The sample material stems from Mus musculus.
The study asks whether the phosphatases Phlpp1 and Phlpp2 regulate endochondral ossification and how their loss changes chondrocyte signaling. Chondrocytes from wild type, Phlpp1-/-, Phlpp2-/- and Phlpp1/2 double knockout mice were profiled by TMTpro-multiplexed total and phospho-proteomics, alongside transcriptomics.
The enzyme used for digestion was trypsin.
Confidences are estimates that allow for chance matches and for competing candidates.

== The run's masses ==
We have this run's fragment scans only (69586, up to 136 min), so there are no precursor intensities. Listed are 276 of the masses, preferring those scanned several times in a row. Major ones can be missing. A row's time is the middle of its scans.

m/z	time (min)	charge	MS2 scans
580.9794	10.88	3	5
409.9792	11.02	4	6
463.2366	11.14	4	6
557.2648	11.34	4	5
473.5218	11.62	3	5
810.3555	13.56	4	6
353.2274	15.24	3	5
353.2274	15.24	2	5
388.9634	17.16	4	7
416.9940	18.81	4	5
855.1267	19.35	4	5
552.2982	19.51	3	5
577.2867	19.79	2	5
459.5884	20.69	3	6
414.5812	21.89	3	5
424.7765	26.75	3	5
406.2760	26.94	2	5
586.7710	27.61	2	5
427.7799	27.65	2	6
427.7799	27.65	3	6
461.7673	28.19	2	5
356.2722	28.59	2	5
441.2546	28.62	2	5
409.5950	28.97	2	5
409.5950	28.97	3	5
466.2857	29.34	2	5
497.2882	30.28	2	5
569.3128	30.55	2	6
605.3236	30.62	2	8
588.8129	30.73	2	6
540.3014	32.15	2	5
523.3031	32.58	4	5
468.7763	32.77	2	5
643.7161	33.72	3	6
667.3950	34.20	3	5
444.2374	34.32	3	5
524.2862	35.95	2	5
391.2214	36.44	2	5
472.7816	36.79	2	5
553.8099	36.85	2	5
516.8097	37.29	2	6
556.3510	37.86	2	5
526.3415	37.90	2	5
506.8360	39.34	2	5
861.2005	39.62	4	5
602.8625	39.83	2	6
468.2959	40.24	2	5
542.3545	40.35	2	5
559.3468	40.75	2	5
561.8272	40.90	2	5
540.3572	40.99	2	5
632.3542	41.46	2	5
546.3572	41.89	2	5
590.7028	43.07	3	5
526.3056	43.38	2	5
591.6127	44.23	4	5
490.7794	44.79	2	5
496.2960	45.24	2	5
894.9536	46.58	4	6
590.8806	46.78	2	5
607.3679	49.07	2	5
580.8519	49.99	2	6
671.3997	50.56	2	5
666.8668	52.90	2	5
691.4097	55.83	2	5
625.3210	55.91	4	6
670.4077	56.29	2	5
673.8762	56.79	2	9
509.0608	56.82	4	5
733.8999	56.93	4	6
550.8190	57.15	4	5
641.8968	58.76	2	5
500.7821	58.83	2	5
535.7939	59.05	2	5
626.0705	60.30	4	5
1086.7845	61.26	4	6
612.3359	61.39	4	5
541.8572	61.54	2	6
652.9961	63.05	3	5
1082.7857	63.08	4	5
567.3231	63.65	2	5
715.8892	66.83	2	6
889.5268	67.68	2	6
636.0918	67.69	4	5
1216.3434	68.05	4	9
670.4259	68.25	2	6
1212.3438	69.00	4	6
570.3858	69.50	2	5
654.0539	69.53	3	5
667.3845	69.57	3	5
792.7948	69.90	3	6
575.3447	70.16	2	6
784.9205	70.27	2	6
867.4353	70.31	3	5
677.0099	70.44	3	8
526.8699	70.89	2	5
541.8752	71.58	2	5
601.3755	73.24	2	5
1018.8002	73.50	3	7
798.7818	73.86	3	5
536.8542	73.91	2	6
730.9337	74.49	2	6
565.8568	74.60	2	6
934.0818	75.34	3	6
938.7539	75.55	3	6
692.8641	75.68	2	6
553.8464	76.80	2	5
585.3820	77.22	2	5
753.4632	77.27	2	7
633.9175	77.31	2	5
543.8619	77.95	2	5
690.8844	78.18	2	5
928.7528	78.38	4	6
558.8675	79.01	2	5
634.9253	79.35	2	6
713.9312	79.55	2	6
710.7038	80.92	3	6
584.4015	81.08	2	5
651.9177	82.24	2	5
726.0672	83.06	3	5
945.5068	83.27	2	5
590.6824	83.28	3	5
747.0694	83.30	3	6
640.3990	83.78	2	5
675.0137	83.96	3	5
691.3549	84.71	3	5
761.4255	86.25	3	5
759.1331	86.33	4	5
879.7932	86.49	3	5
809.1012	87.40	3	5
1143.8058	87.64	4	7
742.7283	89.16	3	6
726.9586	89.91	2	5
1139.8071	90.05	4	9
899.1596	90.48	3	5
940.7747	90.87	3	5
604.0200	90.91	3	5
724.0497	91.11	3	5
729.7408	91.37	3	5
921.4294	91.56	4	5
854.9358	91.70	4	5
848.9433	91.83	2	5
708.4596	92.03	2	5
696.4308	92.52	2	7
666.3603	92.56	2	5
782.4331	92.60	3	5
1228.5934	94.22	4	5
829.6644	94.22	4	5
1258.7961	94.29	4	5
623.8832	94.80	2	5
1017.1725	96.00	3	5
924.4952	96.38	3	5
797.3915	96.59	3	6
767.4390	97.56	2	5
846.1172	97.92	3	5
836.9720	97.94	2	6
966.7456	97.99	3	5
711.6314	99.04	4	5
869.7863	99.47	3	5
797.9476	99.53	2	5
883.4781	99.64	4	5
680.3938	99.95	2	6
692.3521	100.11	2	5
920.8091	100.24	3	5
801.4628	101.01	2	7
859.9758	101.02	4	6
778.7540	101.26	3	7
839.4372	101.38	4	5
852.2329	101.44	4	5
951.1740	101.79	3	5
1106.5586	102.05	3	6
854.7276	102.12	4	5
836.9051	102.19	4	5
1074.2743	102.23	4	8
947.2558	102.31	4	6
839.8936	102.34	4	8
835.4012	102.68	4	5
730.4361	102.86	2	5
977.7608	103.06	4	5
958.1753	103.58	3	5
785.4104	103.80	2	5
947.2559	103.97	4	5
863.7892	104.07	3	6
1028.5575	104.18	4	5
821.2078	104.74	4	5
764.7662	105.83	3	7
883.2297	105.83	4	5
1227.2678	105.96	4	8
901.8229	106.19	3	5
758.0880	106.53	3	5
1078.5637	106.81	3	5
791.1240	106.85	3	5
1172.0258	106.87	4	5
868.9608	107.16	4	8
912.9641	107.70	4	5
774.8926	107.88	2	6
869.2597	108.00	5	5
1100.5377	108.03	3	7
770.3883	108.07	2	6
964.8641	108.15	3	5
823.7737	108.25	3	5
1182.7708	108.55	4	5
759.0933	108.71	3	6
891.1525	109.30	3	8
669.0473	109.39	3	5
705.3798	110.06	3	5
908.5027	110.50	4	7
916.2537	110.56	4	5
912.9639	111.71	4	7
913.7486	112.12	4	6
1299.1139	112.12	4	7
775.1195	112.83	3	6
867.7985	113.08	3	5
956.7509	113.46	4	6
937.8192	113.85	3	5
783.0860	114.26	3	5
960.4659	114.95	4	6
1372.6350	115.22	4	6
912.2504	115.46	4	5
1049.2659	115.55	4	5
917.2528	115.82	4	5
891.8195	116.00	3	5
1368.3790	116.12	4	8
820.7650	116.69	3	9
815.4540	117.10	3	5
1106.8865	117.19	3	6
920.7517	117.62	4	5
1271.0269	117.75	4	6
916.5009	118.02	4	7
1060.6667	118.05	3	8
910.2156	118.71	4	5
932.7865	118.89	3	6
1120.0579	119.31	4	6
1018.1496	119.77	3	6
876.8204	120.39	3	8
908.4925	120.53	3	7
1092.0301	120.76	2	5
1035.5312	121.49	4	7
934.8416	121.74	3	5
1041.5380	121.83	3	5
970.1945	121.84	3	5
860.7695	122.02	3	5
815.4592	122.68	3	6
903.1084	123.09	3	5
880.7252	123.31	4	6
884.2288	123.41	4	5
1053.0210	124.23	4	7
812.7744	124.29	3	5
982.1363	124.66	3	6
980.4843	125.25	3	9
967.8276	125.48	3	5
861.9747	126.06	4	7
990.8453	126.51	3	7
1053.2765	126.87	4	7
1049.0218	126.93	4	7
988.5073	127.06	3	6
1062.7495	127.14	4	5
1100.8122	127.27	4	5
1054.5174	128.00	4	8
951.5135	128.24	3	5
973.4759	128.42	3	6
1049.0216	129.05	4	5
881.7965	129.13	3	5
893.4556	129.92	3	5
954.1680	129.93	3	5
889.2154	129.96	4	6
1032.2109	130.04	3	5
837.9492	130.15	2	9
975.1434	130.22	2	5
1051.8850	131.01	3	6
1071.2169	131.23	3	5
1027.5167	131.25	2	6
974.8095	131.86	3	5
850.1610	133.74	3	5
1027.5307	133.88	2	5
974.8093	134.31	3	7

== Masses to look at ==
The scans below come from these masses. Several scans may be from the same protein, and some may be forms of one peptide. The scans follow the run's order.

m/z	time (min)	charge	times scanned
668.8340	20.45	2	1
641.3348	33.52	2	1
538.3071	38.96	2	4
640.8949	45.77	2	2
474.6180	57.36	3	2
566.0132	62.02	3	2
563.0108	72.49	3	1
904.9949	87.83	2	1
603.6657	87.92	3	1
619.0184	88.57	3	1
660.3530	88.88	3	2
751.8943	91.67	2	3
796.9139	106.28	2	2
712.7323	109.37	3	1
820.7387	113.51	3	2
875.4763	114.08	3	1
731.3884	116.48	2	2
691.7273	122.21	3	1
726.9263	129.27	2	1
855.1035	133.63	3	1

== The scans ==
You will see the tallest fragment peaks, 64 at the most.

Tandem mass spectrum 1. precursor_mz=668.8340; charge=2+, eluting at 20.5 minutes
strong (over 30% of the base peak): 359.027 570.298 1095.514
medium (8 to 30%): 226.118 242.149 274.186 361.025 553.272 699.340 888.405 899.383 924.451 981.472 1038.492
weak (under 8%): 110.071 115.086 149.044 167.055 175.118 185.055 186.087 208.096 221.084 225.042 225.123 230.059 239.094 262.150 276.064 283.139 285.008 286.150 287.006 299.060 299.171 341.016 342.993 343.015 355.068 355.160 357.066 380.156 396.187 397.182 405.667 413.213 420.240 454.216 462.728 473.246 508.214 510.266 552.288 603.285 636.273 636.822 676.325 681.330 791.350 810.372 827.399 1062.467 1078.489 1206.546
Marked peaks: 175.12 (y1) | 186.09 (internal QG) | 225.12 (b2-NH3) | 226.12 (internal PQ) | 242.15 (b2) | 262.15 (y2) | 283.14 (internal GPQ) | 299.17 (b3) | 355.16 (internal PQE) | 396.19 (b5-NH3) | 413.21 (b5) | 454.22 (y8-NH3 2+) | 462.73 (y8 2+) | 473.25 (y4) | 510.27 (b6) | 552.29 (y5-H2O) | 553.27 (y5-NH3) | 570.30 (y5) | 603.29 (y12-H2O 2+) | 681.33 (y6-H2O) | 699.34 (y6) | 810.37 (y7-NH3) | 827.40 (y7) | 924.45 (y8) | 981.47 (y9) | 1038.49 (y10) | 1078.49 (y11-NH3) | 1095.51 (y11) | 1206.55 (y12-NH3)
Assignment: LQGGGPQEPPNSR [confident, 99%]
Protein: Kinesin light chain (Klc2, Q91YS4)

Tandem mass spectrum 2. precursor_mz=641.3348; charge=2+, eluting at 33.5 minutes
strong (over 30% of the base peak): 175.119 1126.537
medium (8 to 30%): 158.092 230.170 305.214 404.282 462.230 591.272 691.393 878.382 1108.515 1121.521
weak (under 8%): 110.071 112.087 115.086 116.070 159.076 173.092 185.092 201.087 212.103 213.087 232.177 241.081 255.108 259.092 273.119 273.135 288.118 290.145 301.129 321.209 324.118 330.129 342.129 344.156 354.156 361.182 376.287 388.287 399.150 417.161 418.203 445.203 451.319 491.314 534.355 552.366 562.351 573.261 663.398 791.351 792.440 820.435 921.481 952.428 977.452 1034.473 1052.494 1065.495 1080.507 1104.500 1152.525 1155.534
Marked peaks: 112.09 (immonium R-NH3) | 158.09 (y1-NH3) | 175.12 (y1) | 273.12 (y2-NH3) | 288.12 (internal SAE) | 290.15 (y2) | 305.21 (tag ion) | 330.13 (internal AEE) | 344.16 (y3-NH3) | 361.18 (y3) | 376.29 (a1) | 404.28 (b1) | 417.16 (internal SAEE) | 445.20 (y4-NH3) | 462.23 (y4) | 491.31 (b2) | 534.36 (a3) | 562.35 (b3) | 573.26 (y5-H2O) | 591.27 (y5) | 663.40 (a4) | 691.39 (b4) | 791.35 (y7) | 792.44 (a5) | 820.44 (b5) | 878.38 (y8) | 921.48 (b6)
Assignment: [TMTpro]-VSAEETADR [confident, 99%]
Protein: E3 ubiquitin-protein ligase RNF213 (Rnf213, E9Q555)

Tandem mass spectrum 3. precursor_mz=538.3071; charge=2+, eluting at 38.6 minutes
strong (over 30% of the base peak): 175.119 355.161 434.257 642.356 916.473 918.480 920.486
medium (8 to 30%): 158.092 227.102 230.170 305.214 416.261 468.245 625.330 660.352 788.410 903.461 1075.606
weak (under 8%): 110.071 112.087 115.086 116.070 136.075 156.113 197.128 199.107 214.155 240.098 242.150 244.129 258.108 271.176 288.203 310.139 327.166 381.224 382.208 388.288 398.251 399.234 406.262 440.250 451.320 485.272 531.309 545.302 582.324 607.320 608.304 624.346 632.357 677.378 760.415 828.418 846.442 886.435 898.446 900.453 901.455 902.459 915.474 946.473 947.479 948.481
Marked peaks: 112.09 (immonium R-NH3) | 158.09 (y1-NH3) | 175.12 (y1) | 240.10 (internal EAG-H2O) | 242.15 (internal AGL) | 258.11 (internal EAG) | 271.18 (y2-NH3) | 288.20 (y2) | 305.21 (tag ion) | 355.16 (internal PEAG) | 398.25 (y4-H2O) | 399.23 (y4-NH3) | 406.26 (a1) | 416.26 (y4) | 434.26 (b1) | 468.25 (internal PEAGL) | 531.31 (b2) | 545.30 (y5) | 624.35 (y6-H2O) | 625.33 (y6-NH3) | 632.36 (a3) | 642.36 (y6) | 660.35 (b3) | 760.42 (a5) | 788.41 (b5) | 1075.61 (p)
Assignment: [TMTpro]-EPEAGLR [leaning, 70%]

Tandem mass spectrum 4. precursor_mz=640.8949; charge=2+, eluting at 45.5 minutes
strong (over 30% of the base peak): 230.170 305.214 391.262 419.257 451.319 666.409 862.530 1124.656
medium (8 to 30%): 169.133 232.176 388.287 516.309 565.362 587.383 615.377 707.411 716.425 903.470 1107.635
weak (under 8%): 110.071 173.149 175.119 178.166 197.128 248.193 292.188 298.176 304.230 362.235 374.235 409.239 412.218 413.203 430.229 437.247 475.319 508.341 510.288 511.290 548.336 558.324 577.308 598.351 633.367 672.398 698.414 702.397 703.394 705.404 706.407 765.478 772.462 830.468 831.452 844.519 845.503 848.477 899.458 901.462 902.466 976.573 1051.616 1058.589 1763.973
Marked peaks: 169.13 (internal PV-CO) | 197.13 (internal PV) | 305.21 (tag ion) | 374.24 (y5-H2O 2+) | 391.26 (a1) | 412.22 (internal PVSGA) | 419.26 (b1) | 451.32 (y1) | 516.31 (b2) | 587.38 (a3) | 598.35 (b3-NH3) | 615.38 (b3) | 666.41 (y4) | 765.48 (y5) | 830.47 (b6) | 844.52 (y6-H2O) | 845.50 (y6-NH3) | 862.53 (y6)
Assignment: [TMTpro]-NPVSGAK[TMTpro] [doubtful, 30%]

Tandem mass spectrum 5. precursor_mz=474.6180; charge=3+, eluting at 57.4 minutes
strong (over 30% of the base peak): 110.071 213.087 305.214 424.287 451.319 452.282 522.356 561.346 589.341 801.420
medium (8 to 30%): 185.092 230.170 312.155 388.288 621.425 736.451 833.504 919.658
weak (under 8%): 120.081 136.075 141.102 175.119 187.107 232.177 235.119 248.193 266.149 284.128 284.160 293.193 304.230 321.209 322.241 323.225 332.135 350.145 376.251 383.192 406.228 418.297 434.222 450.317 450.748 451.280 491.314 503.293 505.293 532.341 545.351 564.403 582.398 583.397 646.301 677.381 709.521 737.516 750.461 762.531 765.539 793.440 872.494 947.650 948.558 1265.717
Marked peaks: 110.07 (immonium H) | 120.08 (immonium F) | 185.09 (internal PD-CO) | 213.09 (internal PD) | 235.12 (internal HP) | 305.21 (tag ion) | 312.16 (internal PDV) | 350.15 (internal HPD) | 383.19 (internal PDVA) | 424.29 (a1) | 450.75 (b5 2+) | 451.32 (y1) | 452.28 (b1) | 522.36 (y2) | 561.35 (a2) | 589.34 (b2) | 621.43 (y3) | 736.45 (y4) | 801.42 (b4) | 833.50 (y5)
Assignment: [TMTpro]-FHPDVAK[TMTpro] [confident, 99%]
Protein: Kinesin light chain (Klc2, Q91YS4)

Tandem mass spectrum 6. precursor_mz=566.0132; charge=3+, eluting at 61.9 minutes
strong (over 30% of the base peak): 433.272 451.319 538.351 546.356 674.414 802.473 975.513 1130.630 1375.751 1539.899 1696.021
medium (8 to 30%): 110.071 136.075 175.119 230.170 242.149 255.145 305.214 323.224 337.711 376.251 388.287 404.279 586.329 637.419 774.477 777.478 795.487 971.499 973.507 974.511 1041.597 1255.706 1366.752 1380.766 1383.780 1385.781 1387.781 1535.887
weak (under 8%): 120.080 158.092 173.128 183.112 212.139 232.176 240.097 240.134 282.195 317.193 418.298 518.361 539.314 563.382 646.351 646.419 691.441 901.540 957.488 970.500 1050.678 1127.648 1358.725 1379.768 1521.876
Marked peaks: 242.15 (internal LQ) | 305.21 (tag ion) | 433.27 (b1) | 451.32 (y1) | 518.36 (a2) | 538.35 (y2) | 546.36 (b2) | 637.42 (y3) | 646.42 (a3) | 674.41 (b3) | 774.48 (a4) | 777.48 (y5-H2O) | 795.49 (y5) | 802.47 (b4) | 901.54 (b5) | 1041.60 (b7-H2O) | 1696.02 (p)
Assignment: [TMTpro]-QLQQVGTVSK[TMTpro] [confident, 99%]
Protein: Mitochondrial amidoxime reducing component 2 (Mtarc2, Q922Q1)

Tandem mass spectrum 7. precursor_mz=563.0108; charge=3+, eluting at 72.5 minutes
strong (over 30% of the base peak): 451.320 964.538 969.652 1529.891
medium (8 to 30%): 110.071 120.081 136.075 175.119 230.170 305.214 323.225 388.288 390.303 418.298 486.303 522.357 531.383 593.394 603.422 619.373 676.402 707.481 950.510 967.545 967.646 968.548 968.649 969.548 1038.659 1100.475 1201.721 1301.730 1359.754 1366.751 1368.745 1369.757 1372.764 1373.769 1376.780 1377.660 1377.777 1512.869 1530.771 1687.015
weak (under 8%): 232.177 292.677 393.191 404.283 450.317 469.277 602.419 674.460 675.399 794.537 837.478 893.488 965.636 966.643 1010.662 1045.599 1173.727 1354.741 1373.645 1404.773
Marked peaks: 120.08 (immonium F) | 136.08 (immonium Y) | 175.12 (y1) | 305.21 (tag ion) | 469.28 (y4-NH3) | 486.30 (y4) | 794.54 (b2) | 893.49 (y7) | 950.51 (y8) | 1010.66 (a4) | 1038.66 (b4) | 1173.73 (a5) | 1201.72 (b5) | 1687.02 (p)
Assignment: [TMTpro]-K[TMTpro]GPFYPTLR [fairly confident, 90%]
Protein: Malignant T-cell-amplified sequence 2 (Mcts2, Q9CQ21)

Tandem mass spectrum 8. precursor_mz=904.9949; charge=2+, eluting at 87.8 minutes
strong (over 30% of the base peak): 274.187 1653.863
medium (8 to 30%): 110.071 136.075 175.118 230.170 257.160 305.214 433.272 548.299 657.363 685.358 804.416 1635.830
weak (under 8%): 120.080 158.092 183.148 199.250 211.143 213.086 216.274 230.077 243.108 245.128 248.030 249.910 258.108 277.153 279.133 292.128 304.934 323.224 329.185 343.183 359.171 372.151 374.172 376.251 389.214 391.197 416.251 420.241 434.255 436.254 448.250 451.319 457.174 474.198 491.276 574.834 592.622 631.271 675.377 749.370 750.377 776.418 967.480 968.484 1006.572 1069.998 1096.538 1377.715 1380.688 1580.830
Marked peaks: 136.08 (immonium Y) | 158.09 (y1-NH3) | 175.12 (y1) | 257.16 (y2-NH3) | 274.19 (y2) | 305.21 (tag ion) | 372.15 (internal NQE) | 389.21 (y3) | 391.20 (internal YQV) | 433.27 (b1) | 657.36 (b3-H2O) | 675.38 (b3) | 776.42 (a4) | 804.42 (b4) | 967.48 (b5) | 968.48 (b5 isotope)
Assignment: [TMTpro]-QNQEYQVLLDVR [confident, 99%]

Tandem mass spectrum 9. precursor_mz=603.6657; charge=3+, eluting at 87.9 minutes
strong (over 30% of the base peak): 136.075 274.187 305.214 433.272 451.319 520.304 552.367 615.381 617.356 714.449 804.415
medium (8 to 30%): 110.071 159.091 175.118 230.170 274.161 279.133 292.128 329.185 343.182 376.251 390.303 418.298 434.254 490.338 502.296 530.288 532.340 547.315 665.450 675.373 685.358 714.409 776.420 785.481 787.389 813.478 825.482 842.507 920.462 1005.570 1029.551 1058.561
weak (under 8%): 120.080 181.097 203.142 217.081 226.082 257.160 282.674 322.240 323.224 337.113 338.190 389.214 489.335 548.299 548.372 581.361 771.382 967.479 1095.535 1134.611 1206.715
Same neutral mass as scan 8, in a different charge state and at about the same time. Shared peaks include scan 8's b1, b3, b4, b5, y1, y2 and y3.
Marked peaks: 136.08 (immonium Y) | 175.12 (y1) | 257.16 (y2-NH3) | 274.19 (y2) | 292.13 (internal YQ) | 305.21 (tag ion) | 389.21 (y3) | 433.27 (b1) | 502.30 (y4) | 530.29 (b2-NH3) | 547.32 (b2) | 615.38 (y5) | 675.37 (b3) | 714.45 (y6) | 776.42 (a4) | 787.39 (b4-NH3) | 804.42 (b4) | 825.48 (y7-NH3) | 842.51 (y7) | 967.48 (b5) | 1005.57 (y8) | 1095.54 (b6) | 1134.61 (y9)
Assignment: [TMTpro]-QNQEYQVLLDVR [confident, 99%]

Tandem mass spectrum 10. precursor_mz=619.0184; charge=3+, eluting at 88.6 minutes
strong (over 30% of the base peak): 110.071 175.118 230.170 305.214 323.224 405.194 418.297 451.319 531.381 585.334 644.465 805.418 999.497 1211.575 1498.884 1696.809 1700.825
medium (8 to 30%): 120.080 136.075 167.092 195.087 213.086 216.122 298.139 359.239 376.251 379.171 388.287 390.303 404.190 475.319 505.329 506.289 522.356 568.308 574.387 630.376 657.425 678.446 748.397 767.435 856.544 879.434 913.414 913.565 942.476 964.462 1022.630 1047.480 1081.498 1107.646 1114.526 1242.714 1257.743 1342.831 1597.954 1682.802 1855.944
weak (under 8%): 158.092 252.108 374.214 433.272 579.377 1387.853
Marked peaks: 110.07 (immonium H) | 136.08 (immonium Y) | 158.09 (y1-NH3) | 167.09 (internal GH-CO) | 175.12 (y1) | 195.09 (internal GH) | 213.09 (internal PD) | 252.11 (internal GHG) | 298.14 (internal PEA) | 305.21 (tag ion) | 359.24 (y3) | 390.30 (a1) | 418.30 (b1) | 531.38 (b2) | 568.31 (y5-NH3) | 585.33 (y5) | 644.47 (b3) | 748.40 (y6) | 805.42 (y7) | 856.54 (b5) | 913.57 (b6) | 942.48 (y8) | 999.50 (y9) | 1107.65 (b8) | 1114.53 (y10) | 1211.58 (y11)
Assignment: [TMTpro]-LLLPDGHGYPEALR [confident, 99%]
Protein: E3 ubiquitin-protein ligase RNF213 (Rnf213, E9Q555)

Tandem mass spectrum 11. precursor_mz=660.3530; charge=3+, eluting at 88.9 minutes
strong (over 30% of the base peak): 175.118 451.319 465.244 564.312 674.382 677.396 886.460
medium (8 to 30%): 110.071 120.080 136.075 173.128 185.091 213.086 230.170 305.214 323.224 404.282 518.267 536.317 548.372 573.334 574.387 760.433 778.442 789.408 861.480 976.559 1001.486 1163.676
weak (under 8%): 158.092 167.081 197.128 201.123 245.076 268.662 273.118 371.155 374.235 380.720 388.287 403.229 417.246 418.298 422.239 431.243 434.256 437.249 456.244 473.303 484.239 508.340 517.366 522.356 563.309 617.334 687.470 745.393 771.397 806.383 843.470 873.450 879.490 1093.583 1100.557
Marked peaks: 158.09 (y1-NH3) | 173.13 (internal TV-CO) | 175.12 (y1) | 185.09 (internal DP-CO) | 201.12 (internal TV) | 213.09 (internal DP) | 273.12 (y2-NH3) | 305.21 (tag ion) | 371.16 (internal PDTG) | 403.23 (y3) | 437.25 (a1) | 465.24 (b1) | 484.24 (internal PDTGI) | 536.32 (a2) | 564.31 (b2) | 573.33 (y5) | 674.38 (y6) | 677.40 (b3) | 760.43 (b4-H2O) | 771.40 (y7-H2O) | 778.44 (b4) | 789.41 (y7) | 861.48 (b5-H2O) | 879.49 (b5) | 886.46 (y8) | 1001.49 (y9) | 1093.58 (b7) | 1100.56 (y10)
Assignment: [TMTpro]-C[Carbamidomethyl]VLTTVDPDTGIIDR [confident, 99%]
Protein: Mitochondrial amidoxime reducing component 2 (Mtarc2, Q922Q1)

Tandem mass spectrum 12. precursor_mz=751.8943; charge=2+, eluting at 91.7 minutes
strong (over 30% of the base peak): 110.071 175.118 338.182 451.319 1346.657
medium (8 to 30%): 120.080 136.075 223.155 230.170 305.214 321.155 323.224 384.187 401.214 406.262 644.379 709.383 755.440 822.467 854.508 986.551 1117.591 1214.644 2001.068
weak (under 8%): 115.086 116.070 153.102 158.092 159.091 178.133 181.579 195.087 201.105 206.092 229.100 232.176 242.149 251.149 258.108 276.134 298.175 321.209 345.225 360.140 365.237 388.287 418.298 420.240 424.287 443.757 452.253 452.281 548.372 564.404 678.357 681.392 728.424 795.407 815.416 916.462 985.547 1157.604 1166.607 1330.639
Marked peaks: 120.08 (immonium F) | 136.08 (immonium Y) | 158.09 (y1-NH3) | 175.12 (y1) | 305.21 (tag ion) | 321.16 (y2-NH3) | 338.18 (y2) | 424.29 (a1) | 452.28 (b1) | 681.39 (a3) | 709.38 (b3) | 822.47 (b4)
Assignment: [TMTpro]-FQELVEDYR [confident, 98%]
Protein: Histone acetyltransferase type B catalytic subunit (Hat1, Q8BY71)

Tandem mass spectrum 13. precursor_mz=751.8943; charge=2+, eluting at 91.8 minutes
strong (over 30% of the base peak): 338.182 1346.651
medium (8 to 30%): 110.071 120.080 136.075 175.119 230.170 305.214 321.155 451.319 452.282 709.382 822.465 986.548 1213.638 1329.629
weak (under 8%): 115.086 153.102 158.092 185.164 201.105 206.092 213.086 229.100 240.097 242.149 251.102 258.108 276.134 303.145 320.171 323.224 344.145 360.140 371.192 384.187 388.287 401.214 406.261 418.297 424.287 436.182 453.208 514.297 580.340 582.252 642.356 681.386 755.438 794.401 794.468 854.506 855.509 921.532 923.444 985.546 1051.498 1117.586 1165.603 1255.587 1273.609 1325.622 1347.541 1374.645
The same precursor as scan 12 and at about the same time. Recurring here: that scan's b1, b3, b4, y1 and y2.
Marked peaks: 120.08 (immonium F) | 136.08 (immonium Y) | 158.09 (y1-NH3) | 175.12 (y1) | 240.10 (internal QE-H2O) | 258.11 (internal QE) | 305.21 (tag ion) | 320.17 (y2-H2O) | 321.16 (y2-NH3) | 338.18 (y2) | 344.15 (internal VED) | 371.19 (internal QEL) | 424.29 (a1) | 436.18 (y3-NH3) | 452.28 (b1) | 453.21 (y3) | 580.34 (b2) | 582.25 (y4) | 681.39 (a3) | 709.38 (b3) | 794.40 (y6) | 794.47 (a4) | 822.47 (b4) | 921.53 (b5) | 923.44 (y7) | 1051.50 (y8) | 1165.60 (b7)
Assignment: [TMTpro]-FQELVEDYR [confident, 99%]
Protein: Histone acetyltransferase type B catalytic subunit (Hat1, Q8BY71)

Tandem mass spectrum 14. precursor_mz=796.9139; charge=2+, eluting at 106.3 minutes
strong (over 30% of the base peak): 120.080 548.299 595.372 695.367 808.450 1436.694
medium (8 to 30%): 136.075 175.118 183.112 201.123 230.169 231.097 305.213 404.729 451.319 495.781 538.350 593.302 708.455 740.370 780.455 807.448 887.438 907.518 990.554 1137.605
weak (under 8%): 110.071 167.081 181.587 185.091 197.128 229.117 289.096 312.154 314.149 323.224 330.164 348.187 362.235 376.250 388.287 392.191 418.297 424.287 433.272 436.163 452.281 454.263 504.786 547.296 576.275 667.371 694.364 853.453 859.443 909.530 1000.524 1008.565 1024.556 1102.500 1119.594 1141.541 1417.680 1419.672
Marked peaks: 120.08 (immonium F) | 175.12 (y1) | 305.21 (tag ion) | 392.19 (y3-NH3) | 424.29 (a1) | 452.28 (b1) | 576.28 (y5-NH3) | 593.30 (y5) | 740.37 (b3) | 853.45 (y7) | 859.44 (a4) | 887.44 (b4) | 1000.52 (b5) | 1141.54 (y9)
Assignment: [TMTpro]-FC[Carbamidomethyl]QFLPSFSR [fairly confident, 90%]
Protein: Histone acetyltransferase type B catalytic subunit (Hat1, Q8BY71)

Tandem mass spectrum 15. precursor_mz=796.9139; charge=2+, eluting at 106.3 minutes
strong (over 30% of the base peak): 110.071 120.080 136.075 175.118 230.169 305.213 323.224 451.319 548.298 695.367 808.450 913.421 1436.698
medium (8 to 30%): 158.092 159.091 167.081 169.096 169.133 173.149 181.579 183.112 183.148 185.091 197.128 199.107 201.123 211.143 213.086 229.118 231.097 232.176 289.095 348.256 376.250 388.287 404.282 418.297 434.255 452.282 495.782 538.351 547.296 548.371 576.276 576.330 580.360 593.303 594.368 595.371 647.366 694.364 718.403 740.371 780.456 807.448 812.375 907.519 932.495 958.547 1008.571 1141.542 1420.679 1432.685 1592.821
Same precursor as scan 14 and at about the same time. The peaks in common include scan 14's b1, b3, y1, y5 and y9.
Marked peaks: 120.08 (immonium F) | 158.09 (y1-NH3) | 175.12 (y1) | 305.21 (tag ion) | 452.28 (b1) | 576.28 (y5-NH3) | 593.30 (y5) | 740.37 (b3) | 1141.54 (y9) | 1592.82 (p)
Assignment: [TMTpro]-FC[Carbamidomethyl]QFLPSFSR [fairly confident, 90%]
Protein: Histone acetyltransferase type B catalytic subunit (Hat1, Q8BY71)

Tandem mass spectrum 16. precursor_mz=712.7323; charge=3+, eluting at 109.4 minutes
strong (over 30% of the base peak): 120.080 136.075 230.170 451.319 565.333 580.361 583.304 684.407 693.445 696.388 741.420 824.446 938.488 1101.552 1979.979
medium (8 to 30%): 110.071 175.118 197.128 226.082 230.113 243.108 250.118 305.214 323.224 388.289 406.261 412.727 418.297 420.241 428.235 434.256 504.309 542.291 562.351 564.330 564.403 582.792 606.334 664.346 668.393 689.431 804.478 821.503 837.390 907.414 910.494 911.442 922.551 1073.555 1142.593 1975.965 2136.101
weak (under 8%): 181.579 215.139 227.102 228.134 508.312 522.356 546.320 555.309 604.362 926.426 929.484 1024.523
Marked peaks: 136.08 (immonium Y) | 197.13 (internal LT-H2O) | 215.14 (internal LT) | 230.11 (internal TQ) | 243.11 (internal QN) | 305.21 (tag ion) | 420.24 (b1) | 451.32 (y1) | 555.31 (a2) | 562.35 (y2-H2O) | 580.36 (y2) | 583.30 (b2) | 668.39 (a3) | 693.45 (y3) | 696.39 (b3) | 804.48 (y4-NH3) | 821.50 (y4) | 824.45 (b4) | 910.49 (a5) | 922.55 (y5) | 938.49 (b5) | 1073.56 (a6) | 1101.55 (b6)
Assignment: [TMTpro]-DYIQNYLTQLEK[TMTpro] [confident, 99%]
Protein: E3 ubiquitin-protein ligase RNF213 (Rnf213, E9Q555)

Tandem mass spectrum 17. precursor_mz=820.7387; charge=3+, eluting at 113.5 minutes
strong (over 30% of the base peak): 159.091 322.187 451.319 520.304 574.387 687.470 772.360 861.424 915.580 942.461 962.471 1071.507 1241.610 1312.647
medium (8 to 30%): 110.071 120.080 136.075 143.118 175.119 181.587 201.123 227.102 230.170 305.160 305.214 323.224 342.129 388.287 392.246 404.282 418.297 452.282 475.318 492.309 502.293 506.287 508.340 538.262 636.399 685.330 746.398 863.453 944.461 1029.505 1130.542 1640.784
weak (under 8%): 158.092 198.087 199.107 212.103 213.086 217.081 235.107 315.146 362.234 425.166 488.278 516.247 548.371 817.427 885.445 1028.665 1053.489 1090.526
Marked peaks: 120.08 (immonium F) | 158.09 (y1-NH3) | 159.09 (immonium W) | 175.12 (y1) | 199.11 (internal PE-CO) | 201.12 (internal IS) | 217.08 (internal DT) | 227.10 (internal PE) | 235.11 (internal SF) | 305.16 (y2-NH3) | 305.21 (tag ion) | 315.15 (internal WAG) | 322.19 (y2) | 342.13 (internal PED) | 392.25 (b1) | 492.31 (a2) | 502.29 (b2-H2O) | 520.30 (b2) | 538.26 (y4) | 685.33 (y5) | 746.40 (b4) | 772.36 (y6) | 861.42 (b5) | 885.45 (y7) | 942.46 (y8) | 944.46 (b6-H2O) | 962.47 (b6) | 1053.49 (y9-H2O) | 1071.51 (y9) | 1130.54 (b7-H2O) | 1241.61 (y11) | 1312.65 (y12)
Assignment: [TMTpro]-SQPEDTWAGLEGISFSEFR [confident, 99%]
Protein: E3 ubiquitin-protein ligase RNF213 (Rnf213, E9Q555)

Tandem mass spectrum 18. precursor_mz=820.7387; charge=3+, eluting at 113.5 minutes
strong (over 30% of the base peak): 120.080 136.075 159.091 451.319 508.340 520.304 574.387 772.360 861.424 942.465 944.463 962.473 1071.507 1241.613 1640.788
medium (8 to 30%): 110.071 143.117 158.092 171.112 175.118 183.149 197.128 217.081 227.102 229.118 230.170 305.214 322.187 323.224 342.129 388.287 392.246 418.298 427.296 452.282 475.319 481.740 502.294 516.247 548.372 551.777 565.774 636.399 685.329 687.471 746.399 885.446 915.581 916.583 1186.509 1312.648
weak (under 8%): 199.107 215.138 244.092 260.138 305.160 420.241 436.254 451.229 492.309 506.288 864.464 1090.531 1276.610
The same precursor as scan 17 and at about the same time. The peaks in common include scan 17's y2, y5, y6, y7, y8, y9, y11 and y12.
Marked peaks: 120.08 (immonium F) | 143.12 (internal GL-CO) | 158.09 (y1-NH3) | 159.09 (immonium W) | 171.11 (internal GL) | 175.12 (y1) | 199.11 (internal PE-CO) | 217.08 (internal DT) | 227.10 (internal PE) | 305.16 (y2-NH3) | 305.21 (tag ion) | 322.19 (y2) | 342.13 (internal PED) | 392.25 (b1) | 451.23 (y3) | 492.31 (a2) | 502.29 (b2-H2O) | 520.30 (b2) | 685.33 (y5) | 746.40 (b4) | 772.36 (y6) | 861.42 (b5) | 885.45 (y7) | 942.47 (y8) | 944.46 (b6-H2O) | 962.47 (b6) | 1071.51 (y9) | 1241.61 (y11) | 1276.61 (b9) | 1312.65 (y12)
Assignment: [TMTpro]-SQPEDTWAGLEGISFSEFR [confident, 99%]
Protein: E3 ubiquitin-protein ligase RNF213 (Rnf213, E9Q555)

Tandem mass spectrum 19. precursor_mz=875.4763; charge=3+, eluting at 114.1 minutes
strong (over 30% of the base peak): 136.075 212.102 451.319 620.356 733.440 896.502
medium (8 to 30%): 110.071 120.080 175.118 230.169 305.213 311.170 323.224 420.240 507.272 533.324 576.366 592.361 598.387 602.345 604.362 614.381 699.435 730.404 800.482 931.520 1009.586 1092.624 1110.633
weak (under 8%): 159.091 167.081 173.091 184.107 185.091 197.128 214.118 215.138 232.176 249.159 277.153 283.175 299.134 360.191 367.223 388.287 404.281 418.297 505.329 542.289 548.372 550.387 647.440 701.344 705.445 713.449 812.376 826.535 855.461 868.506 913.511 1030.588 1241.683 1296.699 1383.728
Marked peaks: 120.08 (immonium F) | 136.08 (immonium Y) | 167.08 (internal SP-H2O) | 173.09 (internal TA) | 184.11 (internal PN-CO) | 185.09 (internal SP) | 197.13 (internal LT-H2O) | 212.10 (internal PN) | 214.12 (internal NV) | 215.14 (internal LT) | 249.16 (internal IY-CO) | 277.15 (internal IY) | 299.13 (internal SPN) | 305.21 (tag ion) | 311.17 (internal PNV) | 420.24 (b1) | 451.32 (y1) | 507.27 (b2) | 592.36 (a3) | 598.39 (y2) | 602.35 (b3-H2O) | 620.36 (b3) | 699.44 (y3) | 705.45 (a4) | 733.44 (b4) | 800.48 (y4) | 868.51 (a5) | 896.50 (b5) | 913.51 (y5-H2O) | 931.52 (y5) | 1009.59 (b6) | 1030.59 (y6) | 1092.62 (b7-H2O) | 1110.63 (b7) | 1241.68 (y8) | 1296.70 (b9) | 1383.73 (b10)
Assignment: [TMTpro]-DSIIYLTADSPNVMTTFK[TMTpro] [confident, 99%]
Protein: tRNA methyltransferase 10 homolog C (Trmt10c, Q3UFY8)

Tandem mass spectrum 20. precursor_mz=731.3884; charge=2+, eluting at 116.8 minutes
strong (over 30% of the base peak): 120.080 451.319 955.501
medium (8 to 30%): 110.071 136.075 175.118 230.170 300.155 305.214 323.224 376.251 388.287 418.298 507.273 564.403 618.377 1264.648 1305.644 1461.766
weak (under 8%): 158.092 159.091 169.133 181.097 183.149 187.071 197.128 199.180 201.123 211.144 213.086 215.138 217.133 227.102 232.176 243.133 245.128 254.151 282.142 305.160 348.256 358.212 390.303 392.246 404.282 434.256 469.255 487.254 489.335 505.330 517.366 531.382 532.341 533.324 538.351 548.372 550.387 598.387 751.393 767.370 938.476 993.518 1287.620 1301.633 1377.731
Marked peaks: 120.08 (immonium F) | 158.09 (y1-NH3) | 175.12 (y1) | 305.16 (y2-NH3) | 305.21 (tag ion) | 358.21 (internal PFL) | 392.25 (b1) | 469.26 (y3) | 487.25 (internal PFLE) | 507.27 (b2) | 751.39 (b4) | 938.48 (y7-NH3) | 955.50 (y7) | 993.52 (b6) | 1461.77 (p)
Assignment: [TMTpro]-SDPFLEFFR [confident, 99%]
Protein: Copine-1 (Cpne1, Q8C166)

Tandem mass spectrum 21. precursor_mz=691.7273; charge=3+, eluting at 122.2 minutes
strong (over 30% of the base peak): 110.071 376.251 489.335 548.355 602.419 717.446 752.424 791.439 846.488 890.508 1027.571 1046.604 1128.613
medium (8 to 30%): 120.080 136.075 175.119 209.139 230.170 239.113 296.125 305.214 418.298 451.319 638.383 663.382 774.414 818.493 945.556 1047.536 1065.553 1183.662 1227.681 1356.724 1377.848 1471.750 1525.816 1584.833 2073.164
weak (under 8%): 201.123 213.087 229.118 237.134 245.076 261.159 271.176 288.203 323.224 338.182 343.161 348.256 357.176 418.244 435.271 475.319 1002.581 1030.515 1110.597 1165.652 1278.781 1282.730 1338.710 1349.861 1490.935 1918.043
Marked peaks: 110.07 (immonium H) | 120.08 (immonium F) | 175.12 (y1) | 201.12 (internal VT) | 209.14 (internal HV-CO) | 229.12 (internal LD) | 237.13 (internal HV) | 239.11 (internal TH) | 245.08 (internal DE) | 261.16 (internal LF) | 271.18 (y2-NH3) | 288.20 (y2) | 305.21 (tag ion) | 338.18 (internal VTH) | 343.16 (internal VQD) | 348.26 (a1) | 357.18 (internal QDL) | 376.25 (b1) | 418.24 (y3-NH3) | 435.27 (y3) | 489.34 (b2) | 548.36 (y4) | 602.42 (b3) | 663.38 (y5) | 717.45 (b4) | 774.41 (y6-NH3) | 791.44 (y6) | 818.49 (a5) | 846.49 (b5) | 890.51 (y7) | 945.56 (b6) | 1027.57 (y8) | 1046.60 (b7) | 1110.60 (y9-H2O) | 1128.61 (y9) | 1165.65 (b8-H2O) | 1183.66 (b8) | 1227.68 (y10) | 1282.73 (b9) | 1338.71 (y11-H2O) | 1356.72 (y11) | 1471.75 (y12) | 1525.82 (b11) | 1584.83 (y13) | 2073.16 (p)
Assignment: [TMTpro]-AILDEVTHVQDLFLR [confident, 99%]
Protein: E3 ubiquitin-protein ligase RNF213 (Rnf213, E9Q555)

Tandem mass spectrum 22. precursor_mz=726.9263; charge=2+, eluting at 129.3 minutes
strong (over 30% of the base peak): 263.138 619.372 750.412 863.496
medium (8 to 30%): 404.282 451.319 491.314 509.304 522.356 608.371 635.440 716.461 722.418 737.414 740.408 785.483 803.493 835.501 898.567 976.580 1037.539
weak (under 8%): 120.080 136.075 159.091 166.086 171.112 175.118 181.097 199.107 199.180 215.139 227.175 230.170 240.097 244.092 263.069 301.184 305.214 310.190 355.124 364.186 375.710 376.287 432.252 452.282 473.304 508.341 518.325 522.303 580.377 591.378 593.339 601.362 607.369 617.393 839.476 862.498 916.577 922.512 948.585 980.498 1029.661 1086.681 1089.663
Marked peaks: 120.08 (immonium F) | 166.09 (y1) | 171.11 (internal TP-CO) | 181.10 (internal TP-H2O) | 199.11 (internal TP) | 199.18 (internal LI-CO) | 215.14 (internal LT) | 227.18 (internal LI) | 263.14 (y2) | 305.21 (tag ion) | 364.19 (y3) | 376.29 (a1) | 404.28 (b1) | 473.30 (b2-H2O) | 491.31 (b2) | 591.38 (a3) | 601.36 (b3-H2O) | 619.37 (b3) | 722.42 (a4) | 750.41 (b4) | 835.50 (a5) | 863.50 (b5) | 948.59 (a6) | 976.58 (b6) | 1089.66 (b7)
Assignment: [TMTpro]-VSQMLILTPF [confident, 99%]
Protein: Histone acetyltransferase type B catalytic subunit (Hat1, Q8BY71)

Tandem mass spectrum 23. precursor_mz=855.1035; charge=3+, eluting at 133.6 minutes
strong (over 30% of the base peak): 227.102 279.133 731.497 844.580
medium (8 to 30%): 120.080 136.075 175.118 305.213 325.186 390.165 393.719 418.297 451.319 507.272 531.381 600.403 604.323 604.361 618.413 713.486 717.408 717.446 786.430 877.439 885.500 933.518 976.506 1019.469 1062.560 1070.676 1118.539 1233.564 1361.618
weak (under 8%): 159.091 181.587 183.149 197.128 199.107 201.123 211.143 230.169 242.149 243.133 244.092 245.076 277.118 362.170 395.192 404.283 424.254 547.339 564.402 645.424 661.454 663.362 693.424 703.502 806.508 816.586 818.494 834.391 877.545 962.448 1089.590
Marked peaks: 159.09 (immonium W) | 175.12 (y1) | 305.21 (tag ion) | 507.27 (b2) | 604.32 (b3) | 717.41 (b4) | 834.39 (y6) | 877.44 (b5) | 962.45 (y8) | 976.51 (b6) | 1019.47 (y9) | 1089.59 (b7) | 1118.54 (y10) | 1233.56 (y11) | 1361.62 (y12)
Assignment: [TMTpro]-SDPLC[Carbamidomethyl]VLLQDVGGAWAELC[Carbamidomethyl]R [confident, 99%]
Protein: Copine-1 (Cpne1, Q8C166)

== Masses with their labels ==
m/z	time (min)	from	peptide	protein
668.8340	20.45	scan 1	LQGGGPQEPPNSR	Klc2
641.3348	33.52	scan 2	[TMTpro]-VSAEETADR	Rnf213
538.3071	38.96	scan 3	[TMTpro]-EPEAGLR (uncertain)	-
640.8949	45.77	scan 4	[TMTpro]-NPVSGAK[TMTpro] (only a guess)	-
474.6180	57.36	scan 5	[TMTpro]-FHPDVAK[TMTpro]	Klc2
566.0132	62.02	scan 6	[TMTpro]-QLQQVGTVSK[TMTpro]	Mtarc2
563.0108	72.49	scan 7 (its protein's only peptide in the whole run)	[TMTpro]-K[TMTpro]GPFYPTLR	Mcts2 (rests on one peptide)
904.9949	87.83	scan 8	[TMTpro]-QNQEYQVLLDVR	-
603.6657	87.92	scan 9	[TMTpro]-QNQEYQVLLDVR	-
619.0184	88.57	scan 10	[TMTpro]-LLLPDGHGYPEALR	Rnf213
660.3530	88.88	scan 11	[TMTpro]-C[Carbamidomethyl]VLTTVDPDTGIIDR	Mtarc2
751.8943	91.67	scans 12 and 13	[TMTpro]-FQELVEDYR	Hat1
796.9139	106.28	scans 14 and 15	[TMTpro]-FC[Carbamidomethyl]QFLPSFSR	Hat1
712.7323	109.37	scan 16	[TMTpro]-DYIQNYLTQLEK[TMTpro]	Rnf213
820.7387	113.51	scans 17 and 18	[TMTpro]-SQPEDTWAGLEGISFSEFR	Rnf213
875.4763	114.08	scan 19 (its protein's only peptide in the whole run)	[TMTpro]-DSIIYLTADSPNVMTTFK[TMTpro]	Trmt10c (rests on one peptide)
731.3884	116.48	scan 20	[TMTpro]-SDPFLEFFR	Cpne1
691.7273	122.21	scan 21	[TMTpro]-AILDEVTHVQDLFLR	Rnf213
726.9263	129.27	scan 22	[TMTpro]-VSQMLILTPF	Hat1
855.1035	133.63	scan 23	[TMTpro]-SDPLC[Carbamidomethyl]VLLQDVGGAWAELC[Carbamidomethyl]R	Cpne1

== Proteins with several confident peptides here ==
- Scans 1 and 5: 2 peptides of Kinesin light chain (Klc2, Q91YS4). These scans cover residues 319-325 and 561-573 of its 619 residues.
- Scans 2, 10, 16, 17, 18 and 21: 5 peptides of E3 ubiquitin-protein ligase RNF213 (Rnf213, E9Q555). These scans cover residues 686-704, 1528-1541, 2508-2516, 2681-2695 and 4098-4109 of its 5148 residues.
- Scans 6 and 11: 2 peptides of Mitochondrial amidoxime reducing component 2 (Mtarc2, Q922Q1). These scans cover residues 50-59 and 274-288 of its 338 residues.
- Scans 12, 13, 14, 15 and 22: 3 peptides of Histone acetyltransferase type B catalytic subunit (Hat1, Q8BY71). These scans cover residues 235-244, 290-299 and 399-407 of its 416 residues.
- Scans 20 and 23: 2 peptides of Copine-1 (Cpne1, Q8C166). These scans cover residues 26-45 and 157-165 of its 536 residues.